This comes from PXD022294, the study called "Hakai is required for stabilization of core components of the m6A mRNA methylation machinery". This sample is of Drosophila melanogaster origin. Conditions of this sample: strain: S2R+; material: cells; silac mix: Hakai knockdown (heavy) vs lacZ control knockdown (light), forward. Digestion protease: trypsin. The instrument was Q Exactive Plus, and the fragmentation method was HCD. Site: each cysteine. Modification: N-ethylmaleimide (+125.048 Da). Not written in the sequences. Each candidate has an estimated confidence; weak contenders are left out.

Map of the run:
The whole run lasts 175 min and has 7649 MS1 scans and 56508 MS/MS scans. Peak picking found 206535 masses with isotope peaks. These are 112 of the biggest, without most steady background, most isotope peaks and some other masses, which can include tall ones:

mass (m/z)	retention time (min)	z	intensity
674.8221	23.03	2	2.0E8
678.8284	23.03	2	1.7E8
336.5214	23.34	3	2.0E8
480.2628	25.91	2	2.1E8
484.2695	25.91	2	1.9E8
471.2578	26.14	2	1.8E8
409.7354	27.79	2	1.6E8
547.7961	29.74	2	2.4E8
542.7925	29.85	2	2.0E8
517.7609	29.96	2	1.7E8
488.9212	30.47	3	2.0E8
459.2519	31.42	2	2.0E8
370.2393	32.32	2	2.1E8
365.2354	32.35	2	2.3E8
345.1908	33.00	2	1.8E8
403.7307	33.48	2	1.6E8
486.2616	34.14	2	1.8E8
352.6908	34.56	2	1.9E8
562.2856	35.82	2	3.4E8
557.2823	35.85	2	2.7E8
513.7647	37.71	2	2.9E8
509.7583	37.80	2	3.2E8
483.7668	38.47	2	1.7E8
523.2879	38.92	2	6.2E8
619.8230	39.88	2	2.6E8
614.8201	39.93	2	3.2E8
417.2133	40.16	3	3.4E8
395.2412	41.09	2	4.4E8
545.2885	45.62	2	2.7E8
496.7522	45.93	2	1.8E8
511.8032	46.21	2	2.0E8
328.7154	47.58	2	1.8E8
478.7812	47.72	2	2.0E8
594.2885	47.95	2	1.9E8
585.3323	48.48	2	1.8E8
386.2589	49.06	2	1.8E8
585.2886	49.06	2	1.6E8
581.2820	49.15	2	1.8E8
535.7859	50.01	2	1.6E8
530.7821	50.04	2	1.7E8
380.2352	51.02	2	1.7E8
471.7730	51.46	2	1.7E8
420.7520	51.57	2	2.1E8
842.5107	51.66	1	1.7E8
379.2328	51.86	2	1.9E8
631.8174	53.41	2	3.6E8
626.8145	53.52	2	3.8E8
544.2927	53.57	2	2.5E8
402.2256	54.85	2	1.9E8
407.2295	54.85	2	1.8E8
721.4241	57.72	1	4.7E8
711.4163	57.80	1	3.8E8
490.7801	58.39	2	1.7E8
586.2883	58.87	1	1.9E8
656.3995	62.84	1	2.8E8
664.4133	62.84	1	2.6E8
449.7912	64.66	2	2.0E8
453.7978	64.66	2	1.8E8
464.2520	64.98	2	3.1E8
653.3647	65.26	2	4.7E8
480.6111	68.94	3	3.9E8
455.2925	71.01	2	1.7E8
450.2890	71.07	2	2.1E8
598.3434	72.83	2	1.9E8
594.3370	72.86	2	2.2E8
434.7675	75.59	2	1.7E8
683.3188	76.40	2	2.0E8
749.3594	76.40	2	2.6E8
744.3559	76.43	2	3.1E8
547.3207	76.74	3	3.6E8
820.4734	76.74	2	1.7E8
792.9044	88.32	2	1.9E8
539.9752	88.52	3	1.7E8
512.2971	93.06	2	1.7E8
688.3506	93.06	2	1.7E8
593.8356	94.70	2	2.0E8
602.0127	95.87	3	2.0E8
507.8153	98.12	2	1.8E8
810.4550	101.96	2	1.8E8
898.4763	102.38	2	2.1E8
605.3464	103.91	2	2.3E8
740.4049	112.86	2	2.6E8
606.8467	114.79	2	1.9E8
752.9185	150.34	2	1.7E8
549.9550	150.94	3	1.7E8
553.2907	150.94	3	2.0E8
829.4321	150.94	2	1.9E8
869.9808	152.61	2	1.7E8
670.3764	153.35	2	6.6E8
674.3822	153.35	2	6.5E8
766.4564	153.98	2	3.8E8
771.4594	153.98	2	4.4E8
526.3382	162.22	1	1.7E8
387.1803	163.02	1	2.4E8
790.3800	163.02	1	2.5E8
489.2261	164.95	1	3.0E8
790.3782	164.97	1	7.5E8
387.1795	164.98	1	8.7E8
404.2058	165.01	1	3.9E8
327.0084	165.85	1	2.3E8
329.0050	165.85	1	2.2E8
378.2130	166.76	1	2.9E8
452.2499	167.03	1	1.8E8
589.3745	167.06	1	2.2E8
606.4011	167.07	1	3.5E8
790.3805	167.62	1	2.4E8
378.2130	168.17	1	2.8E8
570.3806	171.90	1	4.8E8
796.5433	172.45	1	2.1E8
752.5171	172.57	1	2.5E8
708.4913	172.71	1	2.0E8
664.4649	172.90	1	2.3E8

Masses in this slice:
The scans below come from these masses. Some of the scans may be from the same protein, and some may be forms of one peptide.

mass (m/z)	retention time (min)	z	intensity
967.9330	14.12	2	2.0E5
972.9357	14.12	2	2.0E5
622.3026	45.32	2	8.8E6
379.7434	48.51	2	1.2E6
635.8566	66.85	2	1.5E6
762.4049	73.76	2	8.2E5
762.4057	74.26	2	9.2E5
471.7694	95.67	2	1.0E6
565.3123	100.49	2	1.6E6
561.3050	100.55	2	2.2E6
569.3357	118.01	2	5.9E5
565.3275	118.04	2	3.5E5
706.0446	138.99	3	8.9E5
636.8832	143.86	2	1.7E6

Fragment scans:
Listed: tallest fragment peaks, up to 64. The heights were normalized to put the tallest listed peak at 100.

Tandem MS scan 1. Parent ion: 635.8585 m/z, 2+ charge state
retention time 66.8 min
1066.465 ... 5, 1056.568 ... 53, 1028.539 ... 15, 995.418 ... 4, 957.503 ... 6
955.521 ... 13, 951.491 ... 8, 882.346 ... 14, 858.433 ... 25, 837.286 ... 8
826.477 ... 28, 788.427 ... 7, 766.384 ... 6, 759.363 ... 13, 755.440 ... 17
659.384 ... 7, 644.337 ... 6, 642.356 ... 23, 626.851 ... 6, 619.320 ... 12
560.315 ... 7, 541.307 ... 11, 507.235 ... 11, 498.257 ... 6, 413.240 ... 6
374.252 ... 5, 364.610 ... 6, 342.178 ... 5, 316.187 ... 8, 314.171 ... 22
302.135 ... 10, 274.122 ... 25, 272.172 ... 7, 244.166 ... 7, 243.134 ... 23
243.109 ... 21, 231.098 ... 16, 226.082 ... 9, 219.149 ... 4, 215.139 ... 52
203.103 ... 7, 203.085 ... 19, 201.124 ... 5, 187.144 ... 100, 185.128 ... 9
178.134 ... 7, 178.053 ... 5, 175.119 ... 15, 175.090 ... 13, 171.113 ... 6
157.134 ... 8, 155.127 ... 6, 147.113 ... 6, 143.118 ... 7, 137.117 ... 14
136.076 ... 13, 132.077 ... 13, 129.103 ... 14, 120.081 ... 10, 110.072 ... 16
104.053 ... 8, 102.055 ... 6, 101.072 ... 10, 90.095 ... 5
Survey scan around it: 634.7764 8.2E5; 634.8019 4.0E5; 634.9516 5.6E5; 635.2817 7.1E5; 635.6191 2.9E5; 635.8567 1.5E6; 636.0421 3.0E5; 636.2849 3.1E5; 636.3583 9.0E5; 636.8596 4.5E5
Candidates:
1) TITEAITGETVK(+8) - 90%
Protein: Carbohydrate kinase PfkB domain-containing protein (Dmel\CG2794, Q9VPR3)
Assigned peaks:
ion	m/z
a2	187.14
y10	1056.57
b2	215.14
y8	826.48
y6	642.36
EAI internal	314.17
y7	755.44
y1-18	137.12
y9	955.52
y5	541.31
TEA internal	302.14
b3	316.19
p-18^2	626.85
E immonium	102.06
b5-18	498.26
y1	155.13

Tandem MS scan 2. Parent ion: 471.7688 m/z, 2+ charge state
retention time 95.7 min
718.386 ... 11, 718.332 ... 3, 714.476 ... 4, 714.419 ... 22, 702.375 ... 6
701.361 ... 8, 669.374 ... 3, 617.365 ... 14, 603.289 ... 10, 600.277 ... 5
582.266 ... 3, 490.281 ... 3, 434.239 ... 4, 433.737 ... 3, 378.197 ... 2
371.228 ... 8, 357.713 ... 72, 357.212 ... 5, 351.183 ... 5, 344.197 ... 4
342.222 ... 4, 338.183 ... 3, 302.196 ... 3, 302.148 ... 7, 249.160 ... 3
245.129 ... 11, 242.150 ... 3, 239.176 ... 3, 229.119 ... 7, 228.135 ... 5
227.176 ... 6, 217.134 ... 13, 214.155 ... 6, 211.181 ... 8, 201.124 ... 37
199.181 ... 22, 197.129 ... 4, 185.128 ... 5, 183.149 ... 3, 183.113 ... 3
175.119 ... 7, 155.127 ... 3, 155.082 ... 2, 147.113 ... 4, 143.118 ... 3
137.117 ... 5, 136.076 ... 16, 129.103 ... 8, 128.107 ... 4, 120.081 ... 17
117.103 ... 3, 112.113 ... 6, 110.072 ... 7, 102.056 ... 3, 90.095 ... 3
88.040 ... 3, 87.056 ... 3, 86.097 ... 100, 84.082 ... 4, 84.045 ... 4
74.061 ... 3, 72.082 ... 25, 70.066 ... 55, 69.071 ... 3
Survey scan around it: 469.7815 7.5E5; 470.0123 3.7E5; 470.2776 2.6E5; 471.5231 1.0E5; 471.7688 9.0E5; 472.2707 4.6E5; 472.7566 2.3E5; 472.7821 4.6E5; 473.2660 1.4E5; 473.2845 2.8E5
Candidates:
1) DLPFVVSR(+10) - 90%
Protein: Carbohydrate kinase PfkB domain-containing protein (Dmel\CG2794, Q9VPR3)
Assigned peaks:
ion	m/z
L/I immonium	86.10
y6^2	357.71
P immonium	70.07
a2	201.12
V immonium	72.08
y6	714.42
F immonium	120.08
y5	617.37
PF-28 internal	217.13
PF internal	245.13
y3	371.23
b2	229.12
y1	185.13
PFV internal	344.20
a1	88.04

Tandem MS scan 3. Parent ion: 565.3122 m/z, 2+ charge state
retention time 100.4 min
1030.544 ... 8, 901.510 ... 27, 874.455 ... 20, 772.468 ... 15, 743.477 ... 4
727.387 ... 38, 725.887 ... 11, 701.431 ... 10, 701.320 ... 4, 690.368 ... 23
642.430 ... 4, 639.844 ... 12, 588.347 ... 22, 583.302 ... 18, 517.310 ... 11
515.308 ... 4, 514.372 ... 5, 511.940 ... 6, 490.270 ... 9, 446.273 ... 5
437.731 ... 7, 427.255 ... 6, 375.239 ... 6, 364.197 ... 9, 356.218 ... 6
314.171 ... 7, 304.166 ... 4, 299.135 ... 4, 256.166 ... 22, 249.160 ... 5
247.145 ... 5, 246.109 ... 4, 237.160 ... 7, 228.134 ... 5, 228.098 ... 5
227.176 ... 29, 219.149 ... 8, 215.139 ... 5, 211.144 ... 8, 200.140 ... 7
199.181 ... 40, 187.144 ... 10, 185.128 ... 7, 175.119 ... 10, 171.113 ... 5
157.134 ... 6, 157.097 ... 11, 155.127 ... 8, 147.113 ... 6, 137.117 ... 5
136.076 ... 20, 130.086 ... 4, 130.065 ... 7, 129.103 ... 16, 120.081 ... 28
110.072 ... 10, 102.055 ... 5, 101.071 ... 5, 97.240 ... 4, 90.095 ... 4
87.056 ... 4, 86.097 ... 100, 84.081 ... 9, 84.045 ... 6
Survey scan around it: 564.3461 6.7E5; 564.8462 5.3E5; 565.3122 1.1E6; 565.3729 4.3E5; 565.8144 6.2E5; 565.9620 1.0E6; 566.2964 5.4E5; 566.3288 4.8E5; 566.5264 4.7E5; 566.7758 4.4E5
Candidates:
1) VGVFPDNFVK(+8) - 99%
Protein: CIN85 and CD2AP related, isoform J (cindr, A0A0B4KI34)
Assigned peaks:
ion	m/z
y6	727.39
F immonium	120.08
b3	256.17
y7	874.46
a2	129.10
b2	157.10
y6^2	364.20
y9	1030.54
y1	155.13
y7^2	437.73
y1-18	137.12
y4	515.31
N immonium	87.06
GVF internal	304.17

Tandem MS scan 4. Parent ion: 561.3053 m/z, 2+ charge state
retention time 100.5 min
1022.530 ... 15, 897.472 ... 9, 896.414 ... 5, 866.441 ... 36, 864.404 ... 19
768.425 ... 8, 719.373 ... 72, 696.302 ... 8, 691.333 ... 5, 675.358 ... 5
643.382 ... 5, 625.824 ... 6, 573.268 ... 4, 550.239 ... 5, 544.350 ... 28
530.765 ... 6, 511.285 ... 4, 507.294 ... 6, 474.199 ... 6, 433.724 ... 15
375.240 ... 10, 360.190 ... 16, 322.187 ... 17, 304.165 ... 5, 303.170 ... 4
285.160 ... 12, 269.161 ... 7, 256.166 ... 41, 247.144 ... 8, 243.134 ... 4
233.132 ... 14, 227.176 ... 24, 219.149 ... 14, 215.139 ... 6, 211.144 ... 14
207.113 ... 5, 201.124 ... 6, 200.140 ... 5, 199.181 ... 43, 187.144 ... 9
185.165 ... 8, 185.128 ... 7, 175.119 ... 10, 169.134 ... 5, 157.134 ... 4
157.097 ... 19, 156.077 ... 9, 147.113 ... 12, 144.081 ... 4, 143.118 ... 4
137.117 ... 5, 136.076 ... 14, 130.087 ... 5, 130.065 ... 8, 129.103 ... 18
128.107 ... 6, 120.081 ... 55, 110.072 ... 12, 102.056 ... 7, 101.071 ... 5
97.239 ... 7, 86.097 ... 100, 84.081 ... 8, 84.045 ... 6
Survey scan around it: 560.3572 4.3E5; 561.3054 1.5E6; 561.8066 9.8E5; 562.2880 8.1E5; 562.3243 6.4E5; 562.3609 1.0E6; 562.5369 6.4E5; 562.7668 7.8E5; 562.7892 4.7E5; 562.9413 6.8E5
Compared with scan 3, the neutral mass is about 8.01 Da lighter. The peaks in common include scan 3's b2 and b3. Shifted by that mass, divided by the ion's charge: that scan's y1 to 147.11, y4 to 507.29, y6 to 719.37, y6^2 to 360.19, y7 to 866.44.
Candidates:
1) VGVFPDNFVK - 99%
Protein: CIN85 and CD2AP related, isoform J (cindr, A0A0B4KI34)
Assigned peaks:
ion	m/z
y6	719.37
F immonium	120.08
b3	256.17
y7	866.44
b2	157.10
a2	129.10
y6^2	360.19
y7^2	433.72
y9	1022.53
y1	147.11
y3-18	375.24
K-17 immonium	84.08
FPDN internal	474.20
y4	507.29
y1-17	130.09
GVF internal	304.17
PDNFV internal	573.27

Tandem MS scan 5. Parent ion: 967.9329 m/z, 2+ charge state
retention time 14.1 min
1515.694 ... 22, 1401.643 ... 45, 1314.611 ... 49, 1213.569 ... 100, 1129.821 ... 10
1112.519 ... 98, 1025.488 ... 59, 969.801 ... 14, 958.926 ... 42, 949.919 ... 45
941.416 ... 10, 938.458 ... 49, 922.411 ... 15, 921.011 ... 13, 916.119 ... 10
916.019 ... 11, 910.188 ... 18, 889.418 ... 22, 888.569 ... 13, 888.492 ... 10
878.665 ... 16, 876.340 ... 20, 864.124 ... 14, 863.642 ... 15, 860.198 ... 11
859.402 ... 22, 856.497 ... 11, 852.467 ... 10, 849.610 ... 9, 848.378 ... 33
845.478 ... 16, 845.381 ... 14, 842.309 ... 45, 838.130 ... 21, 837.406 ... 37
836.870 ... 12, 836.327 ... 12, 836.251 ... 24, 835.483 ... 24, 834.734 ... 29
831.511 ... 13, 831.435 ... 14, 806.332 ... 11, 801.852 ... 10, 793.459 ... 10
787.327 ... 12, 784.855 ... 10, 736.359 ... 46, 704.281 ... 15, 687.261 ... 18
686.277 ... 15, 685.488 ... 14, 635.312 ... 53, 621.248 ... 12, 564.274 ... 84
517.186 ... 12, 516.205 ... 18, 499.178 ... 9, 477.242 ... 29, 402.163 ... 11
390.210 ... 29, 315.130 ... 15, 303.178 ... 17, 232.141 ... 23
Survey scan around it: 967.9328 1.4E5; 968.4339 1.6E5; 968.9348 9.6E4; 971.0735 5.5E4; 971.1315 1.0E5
Candidates:
1) TGSSSNSTTSSTTTASSSAGR - 99%
Protein: CIN85 and CD2AP related, isoform J (cindr, A0A0B4KI34)
Assigned peaks:
ion	m/z
y13	1213.57
y12	1112.52
y6	564.27
y11	1025.49
y7	635.31
y14	1314.61
y10	938.46
y8	736.36
y15	1401.64
p-18^2	958.93
y9	837.41
y4	390.21
y5	477.24
y2	232.14
y16	1515.69
b6-18	516.21
y3	303.18
b4-18	315.13
b8-18	704.28
y18^2	845.38
b6-17	517.19
y18-17^2	836.87
b7	621.25
b5-18	402.16

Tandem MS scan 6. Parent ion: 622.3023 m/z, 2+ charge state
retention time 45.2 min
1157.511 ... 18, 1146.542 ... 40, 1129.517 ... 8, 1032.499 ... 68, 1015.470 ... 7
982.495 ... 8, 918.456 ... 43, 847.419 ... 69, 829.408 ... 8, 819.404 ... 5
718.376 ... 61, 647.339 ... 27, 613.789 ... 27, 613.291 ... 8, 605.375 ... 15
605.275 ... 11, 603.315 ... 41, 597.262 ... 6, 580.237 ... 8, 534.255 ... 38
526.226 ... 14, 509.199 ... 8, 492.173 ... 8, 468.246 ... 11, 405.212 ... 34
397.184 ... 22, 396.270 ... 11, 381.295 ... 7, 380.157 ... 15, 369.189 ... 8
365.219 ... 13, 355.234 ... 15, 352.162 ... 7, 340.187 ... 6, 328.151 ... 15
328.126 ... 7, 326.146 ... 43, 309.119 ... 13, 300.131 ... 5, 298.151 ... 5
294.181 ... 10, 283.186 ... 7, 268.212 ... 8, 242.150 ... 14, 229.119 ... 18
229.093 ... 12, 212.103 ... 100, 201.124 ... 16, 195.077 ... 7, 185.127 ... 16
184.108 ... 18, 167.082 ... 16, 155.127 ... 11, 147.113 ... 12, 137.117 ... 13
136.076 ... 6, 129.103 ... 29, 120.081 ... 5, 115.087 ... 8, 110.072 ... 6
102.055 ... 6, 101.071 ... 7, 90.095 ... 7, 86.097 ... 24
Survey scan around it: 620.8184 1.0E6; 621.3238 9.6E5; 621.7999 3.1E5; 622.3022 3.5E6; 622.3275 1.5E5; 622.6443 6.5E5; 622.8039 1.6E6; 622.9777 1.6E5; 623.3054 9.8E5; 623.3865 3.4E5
Candidates:
1) HSTAAEIETER - 85%
2) HSTAEAIETER - 15%
Two adjacent residues could be the other way round.
Protein: RH01528p (RFeSP, Q6NR57)
Assigned peaks for the leading candidate:
ion	m/z
y7	847.42
b3	326.15
y8	918.46
y4	534.26
y3	405.21
y5	647.34
p-17^2	613.79
L/I immonium	86.10
b4	397.18
a4	369.19
p-18^2	613.29
y7-18	829.41
b6	597.26
H immonium	110.07
E immonium	102.06
a3	298.15

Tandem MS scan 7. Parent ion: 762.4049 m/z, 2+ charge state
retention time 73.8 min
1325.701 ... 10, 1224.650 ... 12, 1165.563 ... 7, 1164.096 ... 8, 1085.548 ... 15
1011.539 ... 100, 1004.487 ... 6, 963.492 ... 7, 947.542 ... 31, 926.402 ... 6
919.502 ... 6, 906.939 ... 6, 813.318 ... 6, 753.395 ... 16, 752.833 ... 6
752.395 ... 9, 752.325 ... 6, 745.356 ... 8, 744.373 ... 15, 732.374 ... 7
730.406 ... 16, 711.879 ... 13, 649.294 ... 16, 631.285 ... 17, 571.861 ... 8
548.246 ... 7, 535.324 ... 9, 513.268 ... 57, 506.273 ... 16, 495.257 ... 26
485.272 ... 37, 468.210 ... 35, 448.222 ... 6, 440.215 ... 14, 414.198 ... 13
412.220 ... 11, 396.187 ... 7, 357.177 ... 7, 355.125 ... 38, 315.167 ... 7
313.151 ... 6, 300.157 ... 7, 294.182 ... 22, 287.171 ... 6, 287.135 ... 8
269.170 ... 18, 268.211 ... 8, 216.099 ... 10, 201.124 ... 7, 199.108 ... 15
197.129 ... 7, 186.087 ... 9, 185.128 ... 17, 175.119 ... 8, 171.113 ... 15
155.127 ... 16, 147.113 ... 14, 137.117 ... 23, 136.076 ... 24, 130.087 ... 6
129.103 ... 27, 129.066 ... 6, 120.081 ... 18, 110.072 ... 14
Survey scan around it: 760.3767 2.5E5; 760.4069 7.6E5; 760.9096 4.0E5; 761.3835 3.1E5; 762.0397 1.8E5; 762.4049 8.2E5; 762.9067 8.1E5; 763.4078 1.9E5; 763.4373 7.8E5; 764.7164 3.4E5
Candidates:
1) TPTGGVPM(ox)TGNLLGGK(+8) - 99%
Protein: CIN85 and CD2AP related, isoform J (cindr, A0A0B4KI34)
Assigned peaks:
ion	m/z
y10	1011.54
b6	513.27
a6	485.27
y10-64	947.54
b6-18	495.26
y1-18	137.12
y3	269.17
y1	155.13
p-64^2	730.41
p-18^2	753.40
y10^2	506.27
b2	199.11
a2	171.11
y15^2	711.88
b5	414.20
y13	1224.65
PTGGV internal	412.22
TGG internal	216.10
y14	1325.70
TGGV internal	315.17
b5-18	396.19
b3	300.16
b4	357.18
PTGG internal	313.15

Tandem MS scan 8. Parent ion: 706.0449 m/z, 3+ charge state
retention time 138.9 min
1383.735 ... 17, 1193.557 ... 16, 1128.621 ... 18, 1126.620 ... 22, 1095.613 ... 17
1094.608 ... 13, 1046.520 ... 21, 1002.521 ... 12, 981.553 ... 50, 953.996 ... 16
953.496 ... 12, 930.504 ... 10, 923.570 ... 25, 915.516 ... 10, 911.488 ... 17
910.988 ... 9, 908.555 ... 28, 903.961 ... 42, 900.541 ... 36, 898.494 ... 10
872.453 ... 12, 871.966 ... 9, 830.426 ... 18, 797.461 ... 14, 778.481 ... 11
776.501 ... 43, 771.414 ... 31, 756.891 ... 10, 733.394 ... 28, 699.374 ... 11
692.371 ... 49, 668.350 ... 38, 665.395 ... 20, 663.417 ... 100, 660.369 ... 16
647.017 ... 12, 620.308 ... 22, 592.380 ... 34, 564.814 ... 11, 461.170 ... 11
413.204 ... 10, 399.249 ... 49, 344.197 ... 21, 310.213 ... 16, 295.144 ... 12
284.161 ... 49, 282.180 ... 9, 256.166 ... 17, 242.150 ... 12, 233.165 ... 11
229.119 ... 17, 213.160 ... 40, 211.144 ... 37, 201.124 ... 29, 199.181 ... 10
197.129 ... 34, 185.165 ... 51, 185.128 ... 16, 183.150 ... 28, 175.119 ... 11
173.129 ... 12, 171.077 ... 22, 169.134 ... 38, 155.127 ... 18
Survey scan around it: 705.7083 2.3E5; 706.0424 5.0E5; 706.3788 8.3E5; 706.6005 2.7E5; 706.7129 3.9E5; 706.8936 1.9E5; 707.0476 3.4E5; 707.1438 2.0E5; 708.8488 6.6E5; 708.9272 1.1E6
Candidates:
1) IPVFFEPTDM(ox)FIAGK(+8)PFK(+8) - 99%
Protein: Carbohydrate kinase PfkB domain-containing protein (Dmel\CG2794, Q9VPR3)
Assigned peaks:
ion	m/z
y6	663.42
y12^2	692.37
y3	399.25
y7	776.50
y15^2	903.96
y17^3	668.35
b2	211.14
y5	592.38
b6	733.39
a2	183.15
y8	923.57
PVFFE internal	620.31
b9	1046.52
PVF internal	344.20
y14^2	830.43
y1	155.13
y12	1383.74
b3	310.21
y16^2+i	954.00
b10	1193.56
y12-64^2	660.37
y16^2	953.50
IAG internal	242.15
PTDM(ox) internal	461.17
y13^2	756.89
y15-64^2	871.97

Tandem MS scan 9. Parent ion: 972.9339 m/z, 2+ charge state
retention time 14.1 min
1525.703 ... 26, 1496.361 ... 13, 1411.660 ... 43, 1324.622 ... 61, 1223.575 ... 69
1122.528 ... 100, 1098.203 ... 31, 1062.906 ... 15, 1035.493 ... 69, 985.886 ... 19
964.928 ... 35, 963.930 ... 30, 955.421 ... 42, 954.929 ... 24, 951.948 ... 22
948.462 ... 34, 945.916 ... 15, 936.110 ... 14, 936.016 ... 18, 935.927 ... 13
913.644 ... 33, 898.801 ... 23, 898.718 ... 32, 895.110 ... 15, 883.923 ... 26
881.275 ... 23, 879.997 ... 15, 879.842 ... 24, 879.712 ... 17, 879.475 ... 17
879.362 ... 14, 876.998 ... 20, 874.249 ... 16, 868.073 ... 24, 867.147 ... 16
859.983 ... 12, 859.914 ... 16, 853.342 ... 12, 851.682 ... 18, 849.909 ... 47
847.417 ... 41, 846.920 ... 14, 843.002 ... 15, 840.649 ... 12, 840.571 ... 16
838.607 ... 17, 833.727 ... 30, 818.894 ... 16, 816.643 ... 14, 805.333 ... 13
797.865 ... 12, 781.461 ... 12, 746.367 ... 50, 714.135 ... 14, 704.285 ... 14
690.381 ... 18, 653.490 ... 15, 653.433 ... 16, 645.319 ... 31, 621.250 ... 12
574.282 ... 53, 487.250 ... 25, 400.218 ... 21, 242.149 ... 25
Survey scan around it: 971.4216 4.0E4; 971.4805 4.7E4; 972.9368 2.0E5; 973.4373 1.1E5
Relative to scan 5, this peptide measures about 10.00 Da heavier. Recurring here: that scan's b7. Shifted by that mass: scan 5's y2 to 242.15, y4 to 400.22, y5 to 487.25, y6 to 574.28, y7 to 645.32.
Candidates:
1) TGSSSNSTTSSTTTASSSAGR(+10) - 99%
Protein: CIN85 and CD2AP related, isoform J (cindr, A0A0B4KI34)
Assigned peaks:
ion	m/z
y12	1122.53
y13	1223.58
y11	1035.49
y14	1324.62
y6	574.28
y8	746.37
y15	1411.66
y9	847.42
y10	948.46
y7	645.32
p-18^2	963.93
y16	1525.70
y5	487.25
y2	242.15
y4	400.22
b8-18	704.29
b9-18	805.33
b7	621.25
y17-18^2	797.87

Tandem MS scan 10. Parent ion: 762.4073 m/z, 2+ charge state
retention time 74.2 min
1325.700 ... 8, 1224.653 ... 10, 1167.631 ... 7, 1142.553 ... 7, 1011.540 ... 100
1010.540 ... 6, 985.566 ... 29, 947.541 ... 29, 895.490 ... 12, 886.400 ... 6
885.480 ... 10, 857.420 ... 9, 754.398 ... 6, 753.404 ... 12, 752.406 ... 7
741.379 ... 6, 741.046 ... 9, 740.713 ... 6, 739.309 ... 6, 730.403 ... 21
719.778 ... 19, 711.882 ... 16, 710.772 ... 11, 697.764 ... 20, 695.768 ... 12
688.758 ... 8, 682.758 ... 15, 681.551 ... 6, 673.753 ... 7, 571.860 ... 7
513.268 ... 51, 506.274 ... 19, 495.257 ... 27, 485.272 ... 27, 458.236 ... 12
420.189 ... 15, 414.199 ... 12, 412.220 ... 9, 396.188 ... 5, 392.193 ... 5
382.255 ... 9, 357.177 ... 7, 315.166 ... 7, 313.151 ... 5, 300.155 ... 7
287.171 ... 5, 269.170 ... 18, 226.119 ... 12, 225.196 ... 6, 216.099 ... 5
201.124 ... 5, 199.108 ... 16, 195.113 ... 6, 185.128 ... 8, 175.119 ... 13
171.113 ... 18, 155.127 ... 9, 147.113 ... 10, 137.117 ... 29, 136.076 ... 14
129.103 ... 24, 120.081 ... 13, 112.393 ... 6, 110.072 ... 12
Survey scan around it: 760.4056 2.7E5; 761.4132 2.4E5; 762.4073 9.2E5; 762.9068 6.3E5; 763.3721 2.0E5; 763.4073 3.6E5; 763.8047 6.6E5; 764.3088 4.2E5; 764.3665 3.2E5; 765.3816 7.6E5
Same precursor as scan 7 and at about the same time. Recurring here: scan 7's b6, y1, y3, y10, y10^2, y13, y14 and y15^2.
Candidates:
1) TPTGGVPM(ox)TGNLLGGK(+8) - 99%
Protein: CIN85 and CD2AP related, isoform J (cindr, A0A0B4KI34)
Assigned peaks:
ion	m/z
y10	1011.54
b6	513.27
y1-18	137.12
y10-64	947.54
a6	485.27
b6-18	495.26
p-64^2	730.40
y10^2	506.27
y3	269.17
a2	171.11
b2	199.11
y15^2	711.88
b5	414.20
p-18^2	753.40
y13	1224.65
y1	155.13
PTGGV internal	412.22
y4	382.26
y14	1325.70
b4	357.18
TGGV internal	315.17
b12	1142.55
y12	1167.63
b3	300.16
b5-18	396.19
TGG internal	216.10
PTGG internal	313.15

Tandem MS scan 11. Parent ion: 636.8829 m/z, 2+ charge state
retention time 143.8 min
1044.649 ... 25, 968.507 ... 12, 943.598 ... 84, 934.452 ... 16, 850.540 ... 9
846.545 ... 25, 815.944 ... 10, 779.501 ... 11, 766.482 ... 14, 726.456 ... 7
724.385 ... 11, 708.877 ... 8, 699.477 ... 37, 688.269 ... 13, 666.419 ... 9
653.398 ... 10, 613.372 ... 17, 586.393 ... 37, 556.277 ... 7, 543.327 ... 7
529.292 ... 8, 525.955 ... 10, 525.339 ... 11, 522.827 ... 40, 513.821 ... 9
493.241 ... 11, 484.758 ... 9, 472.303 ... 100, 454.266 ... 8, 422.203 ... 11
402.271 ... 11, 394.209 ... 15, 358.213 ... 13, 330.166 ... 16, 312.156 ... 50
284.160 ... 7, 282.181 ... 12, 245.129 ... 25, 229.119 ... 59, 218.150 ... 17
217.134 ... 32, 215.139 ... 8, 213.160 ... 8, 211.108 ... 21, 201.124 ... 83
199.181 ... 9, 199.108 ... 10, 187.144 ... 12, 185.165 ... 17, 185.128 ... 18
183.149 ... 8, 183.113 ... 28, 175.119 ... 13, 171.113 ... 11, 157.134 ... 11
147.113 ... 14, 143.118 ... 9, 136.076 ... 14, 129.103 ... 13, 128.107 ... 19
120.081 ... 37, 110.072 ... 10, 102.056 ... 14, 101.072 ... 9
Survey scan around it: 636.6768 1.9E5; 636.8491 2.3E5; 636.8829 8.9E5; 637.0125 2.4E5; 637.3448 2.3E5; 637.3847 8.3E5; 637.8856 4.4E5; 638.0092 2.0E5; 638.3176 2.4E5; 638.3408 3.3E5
Candidates:
1) EVTPFLLAAIAK - 99%
Protein: Carbohydrate kinase PfkB domain-containing protein (Dmel\CG2794, Q9VPR3)
Assigned peaks:
ion	m/z
y9^2	472.30
y9	943.60
a2	201.12
b2	229.12
b3-18	312.16
y10^2	522.83
F immonium	120.08
y6	586.39
y7	699.48
PF-28 internal	217.13
y8	846.55
PF internal	245.13
y10	1044.65
b2-18	211.11
LA internal	185.13
PFLLAA internal	613.37
y2	218.15
b3	330.17
y1	147.11
a1	102.06
y1-18	129.10
PFL internal	358.21
TP-28 internal	171.11
LA-28 internal	157.13
y4	402.27
TP internal	199.11
y10-18^2	513.82
b5-18	556.28

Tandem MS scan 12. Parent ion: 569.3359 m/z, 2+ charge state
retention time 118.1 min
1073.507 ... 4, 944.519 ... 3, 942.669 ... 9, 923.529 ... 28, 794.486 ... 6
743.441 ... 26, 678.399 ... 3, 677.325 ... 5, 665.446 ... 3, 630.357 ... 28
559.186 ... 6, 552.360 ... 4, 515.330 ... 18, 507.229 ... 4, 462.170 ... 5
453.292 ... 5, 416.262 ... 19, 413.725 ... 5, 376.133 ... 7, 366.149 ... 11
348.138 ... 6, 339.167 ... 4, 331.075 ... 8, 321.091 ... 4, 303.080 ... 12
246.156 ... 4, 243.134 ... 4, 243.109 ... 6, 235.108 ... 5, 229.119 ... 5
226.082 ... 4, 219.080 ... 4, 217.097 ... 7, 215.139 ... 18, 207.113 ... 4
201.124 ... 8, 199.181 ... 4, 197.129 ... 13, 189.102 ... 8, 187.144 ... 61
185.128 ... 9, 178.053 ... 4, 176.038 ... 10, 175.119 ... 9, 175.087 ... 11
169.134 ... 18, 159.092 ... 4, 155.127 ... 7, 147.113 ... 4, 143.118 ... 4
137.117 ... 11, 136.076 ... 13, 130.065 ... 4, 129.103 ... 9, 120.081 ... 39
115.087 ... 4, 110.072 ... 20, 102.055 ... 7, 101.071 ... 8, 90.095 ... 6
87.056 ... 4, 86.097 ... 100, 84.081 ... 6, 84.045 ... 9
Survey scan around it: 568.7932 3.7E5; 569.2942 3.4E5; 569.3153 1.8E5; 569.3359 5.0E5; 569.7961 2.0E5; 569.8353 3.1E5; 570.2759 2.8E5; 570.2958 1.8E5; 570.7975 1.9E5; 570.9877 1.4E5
Candidates:
1) TIEELVNALK(+8) - 99%
Protein: CIN85 and CD2AP related, isoform J (cindr, A0A0B4KI34)
Assigned peaks:
ion	m/z
L/I immonium	86.10
a2	187.14
y8	923.53
b2	215.14
b2-18	197.13
y1-18	137.12
E-18 immonium	84.05
y1	155.13
E immonium	102.06
y7	794.49
y4	453.29
y5	552.36
N immonium	87.06
y6	665.45

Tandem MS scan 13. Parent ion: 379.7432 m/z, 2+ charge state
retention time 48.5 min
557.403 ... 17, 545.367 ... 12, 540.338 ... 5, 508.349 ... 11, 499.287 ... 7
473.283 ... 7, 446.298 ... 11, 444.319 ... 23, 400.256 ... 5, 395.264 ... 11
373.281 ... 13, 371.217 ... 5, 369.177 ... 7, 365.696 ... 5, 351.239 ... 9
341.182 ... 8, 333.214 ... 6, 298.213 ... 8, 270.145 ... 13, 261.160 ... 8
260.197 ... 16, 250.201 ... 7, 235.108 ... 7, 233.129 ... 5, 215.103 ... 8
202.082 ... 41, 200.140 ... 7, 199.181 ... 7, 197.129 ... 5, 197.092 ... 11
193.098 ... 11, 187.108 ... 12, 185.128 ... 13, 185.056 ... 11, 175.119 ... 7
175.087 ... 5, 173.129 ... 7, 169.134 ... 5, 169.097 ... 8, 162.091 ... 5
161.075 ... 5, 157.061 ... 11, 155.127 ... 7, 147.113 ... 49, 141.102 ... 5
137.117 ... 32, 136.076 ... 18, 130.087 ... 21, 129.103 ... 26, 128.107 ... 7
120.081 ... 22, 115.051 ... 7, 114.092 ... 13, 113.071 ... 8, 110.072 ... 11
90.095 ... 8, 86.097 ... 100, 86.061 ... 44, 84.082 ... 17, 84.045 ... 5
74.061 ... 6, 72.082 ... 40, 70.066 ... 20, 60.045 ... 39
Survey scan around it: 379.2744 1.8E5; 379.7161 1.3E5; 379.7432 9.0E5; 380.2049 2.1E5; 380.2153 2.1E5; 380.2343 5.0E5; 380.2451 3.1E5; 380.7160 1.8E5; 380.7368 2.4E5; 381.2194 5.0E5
Candidates:
1) SNIALIK - 55%
2) SNAILLK - 40%
The fragments do not clearly separate these candidates.
Protein: Carbohydrate kinase PfkB domain-containing protein (Dmel\CG2794, Q9VPR3), if the peptide is right
Assigned peaks for the leading candidate:
ion	m/z
L/I immonium	86.10
y1	147.11
b2	202.08
a1	60.05
y1-18	129.10
y4	444.32
y1-17	130.09
K-17 immonium	84.08
y5	557.40
y2	260.20
y3	373.28
b2-17	185.06
IAL internal	298.21
b4-17	369.18
b5	499.29

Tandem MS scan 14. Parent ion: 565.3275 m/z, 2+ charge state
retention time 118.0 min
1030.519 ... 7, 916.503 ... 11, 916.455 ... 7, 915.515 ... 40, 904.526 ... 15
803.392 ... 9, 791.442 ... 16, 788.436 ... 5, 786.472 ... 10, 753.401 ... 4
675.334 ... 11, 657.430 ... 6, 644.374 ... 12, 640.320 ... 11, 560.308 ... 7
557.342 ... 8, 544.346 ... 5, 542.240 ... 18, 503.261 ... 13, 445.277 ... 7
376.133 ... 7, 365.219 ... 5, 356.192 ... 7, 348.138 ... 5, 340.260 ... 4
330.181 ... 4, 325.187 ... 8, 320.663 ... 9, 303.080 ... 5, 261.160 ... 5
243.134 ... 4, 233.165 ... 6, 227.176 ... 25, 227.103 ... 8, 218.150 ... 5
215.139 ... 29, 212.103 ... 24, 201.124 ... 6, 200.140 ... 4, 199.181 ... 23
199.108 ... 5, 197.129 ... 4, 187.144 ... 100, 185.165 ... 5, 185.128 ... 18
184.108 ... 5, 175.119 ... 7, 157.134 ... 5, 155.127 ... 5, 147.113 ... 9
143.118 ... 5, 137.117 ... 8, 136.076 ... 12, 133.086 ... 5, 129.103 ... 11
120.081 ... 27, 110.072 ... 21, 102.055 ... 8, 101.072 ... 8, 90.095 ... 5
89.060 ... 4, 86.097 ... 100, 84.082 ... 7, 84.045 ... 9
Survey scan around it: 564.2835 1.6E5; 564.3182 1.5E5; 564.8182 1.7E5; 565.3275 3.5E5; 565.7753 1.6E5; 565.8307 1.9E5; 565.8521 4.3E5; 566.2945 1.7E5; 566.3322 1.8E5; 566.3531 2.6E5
Compared with scan 12, the neutral mass is about 8.02 Da lighter. The peaks in common include scan 12's b2. Shifted by that mass: that scan's y1 to 147.11, y4 to 445.28, y5 to 544.35, y6 to 657.43, y7 to 786.47.
Candidates:
1) TIEELVNALK - 98%
Protein: CIN85 and CD2AP related, isoform J (cindr, A0A0B4KI34)
Assigned peaks:
ion	m/z
L/I immonium	86.10
a2	187.14
y8	915.52
b2	215.14
y1-18	129.10
y7	786.47
E-18 immonium	84.05
y1	147.11
E immonium	102.06
y4	445.28
K-17 immonium	84.08
y6	657.43
y5	544.35
b2-18	197.13

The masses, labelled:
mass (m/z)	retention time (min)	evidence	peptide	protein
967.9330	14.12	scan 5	TGSSSNSTTSSTTTASSSAGR	cindr
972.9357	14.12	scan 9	TGSSSNSTTSSTTTASSSAGR(+10)	cindr
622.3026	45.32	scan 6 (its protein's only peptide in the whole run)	HSTAAEIETER	RFeSP (rests on one peptide)
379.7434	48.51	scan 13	SNIALIK (uncertain)	Carbohydrate kinase PfkB domain-containing protein (Q9VPR3), if the peptide is right
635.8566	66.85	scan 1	TITEAITGETVK(+8)	Carbohydrate kinase PfkB domain-containing protein (Q9VPR3)
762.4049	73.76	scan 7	TPTGGVPM(ox)TGNLLGGK(+8)	cindr
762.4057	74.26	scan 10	TPTGGVPM(ox)TGNLLGGK(+8)	cindr
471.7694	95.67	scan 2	DLPFVVSR(+10)	Carbohydrate kinase PfkB domain-containing protein (Q9VPR3)
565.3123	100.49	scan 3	VGVFPDNFVK(+8)	cindr
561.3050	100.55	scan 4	VGVFPDNFVK	cindr
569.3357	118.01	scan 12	TIEELVNALK(+8)	cindr
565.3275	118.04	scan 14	TIEELVNALK	cindr
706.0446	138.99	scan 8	IPVFFEPTDM(ox)FIAGK(+8)PFK(+8)	Carbohydrate kinase PfkB domain-containing protein (Q9VPR3)
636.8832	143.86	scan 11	EVTPFLLAAIAK	Carbohydrate kinase PfkB domain-containing protein (Q9VPR3)

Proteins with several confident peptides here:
- Scans 1, 2, 8 and 11: 4 peptides of Carbohydrate kinase PfkB domain-containing protein (Dmel\CG2794, Q9VPR3). These scans cover residues 116-123, 288-299, 502-519 and 540-551 of its 700 residues. Scan 13 may belong here too.
- Scans 3, 4, 5, 7, 9, 10, 12 and 14: 4 peptides of CIN85 and CD2AP related, isoform J (cindr, A0A0B4KI34). These scans cover residues 301-310, 442-462, 570-585 and 909-918 of its 941 residues.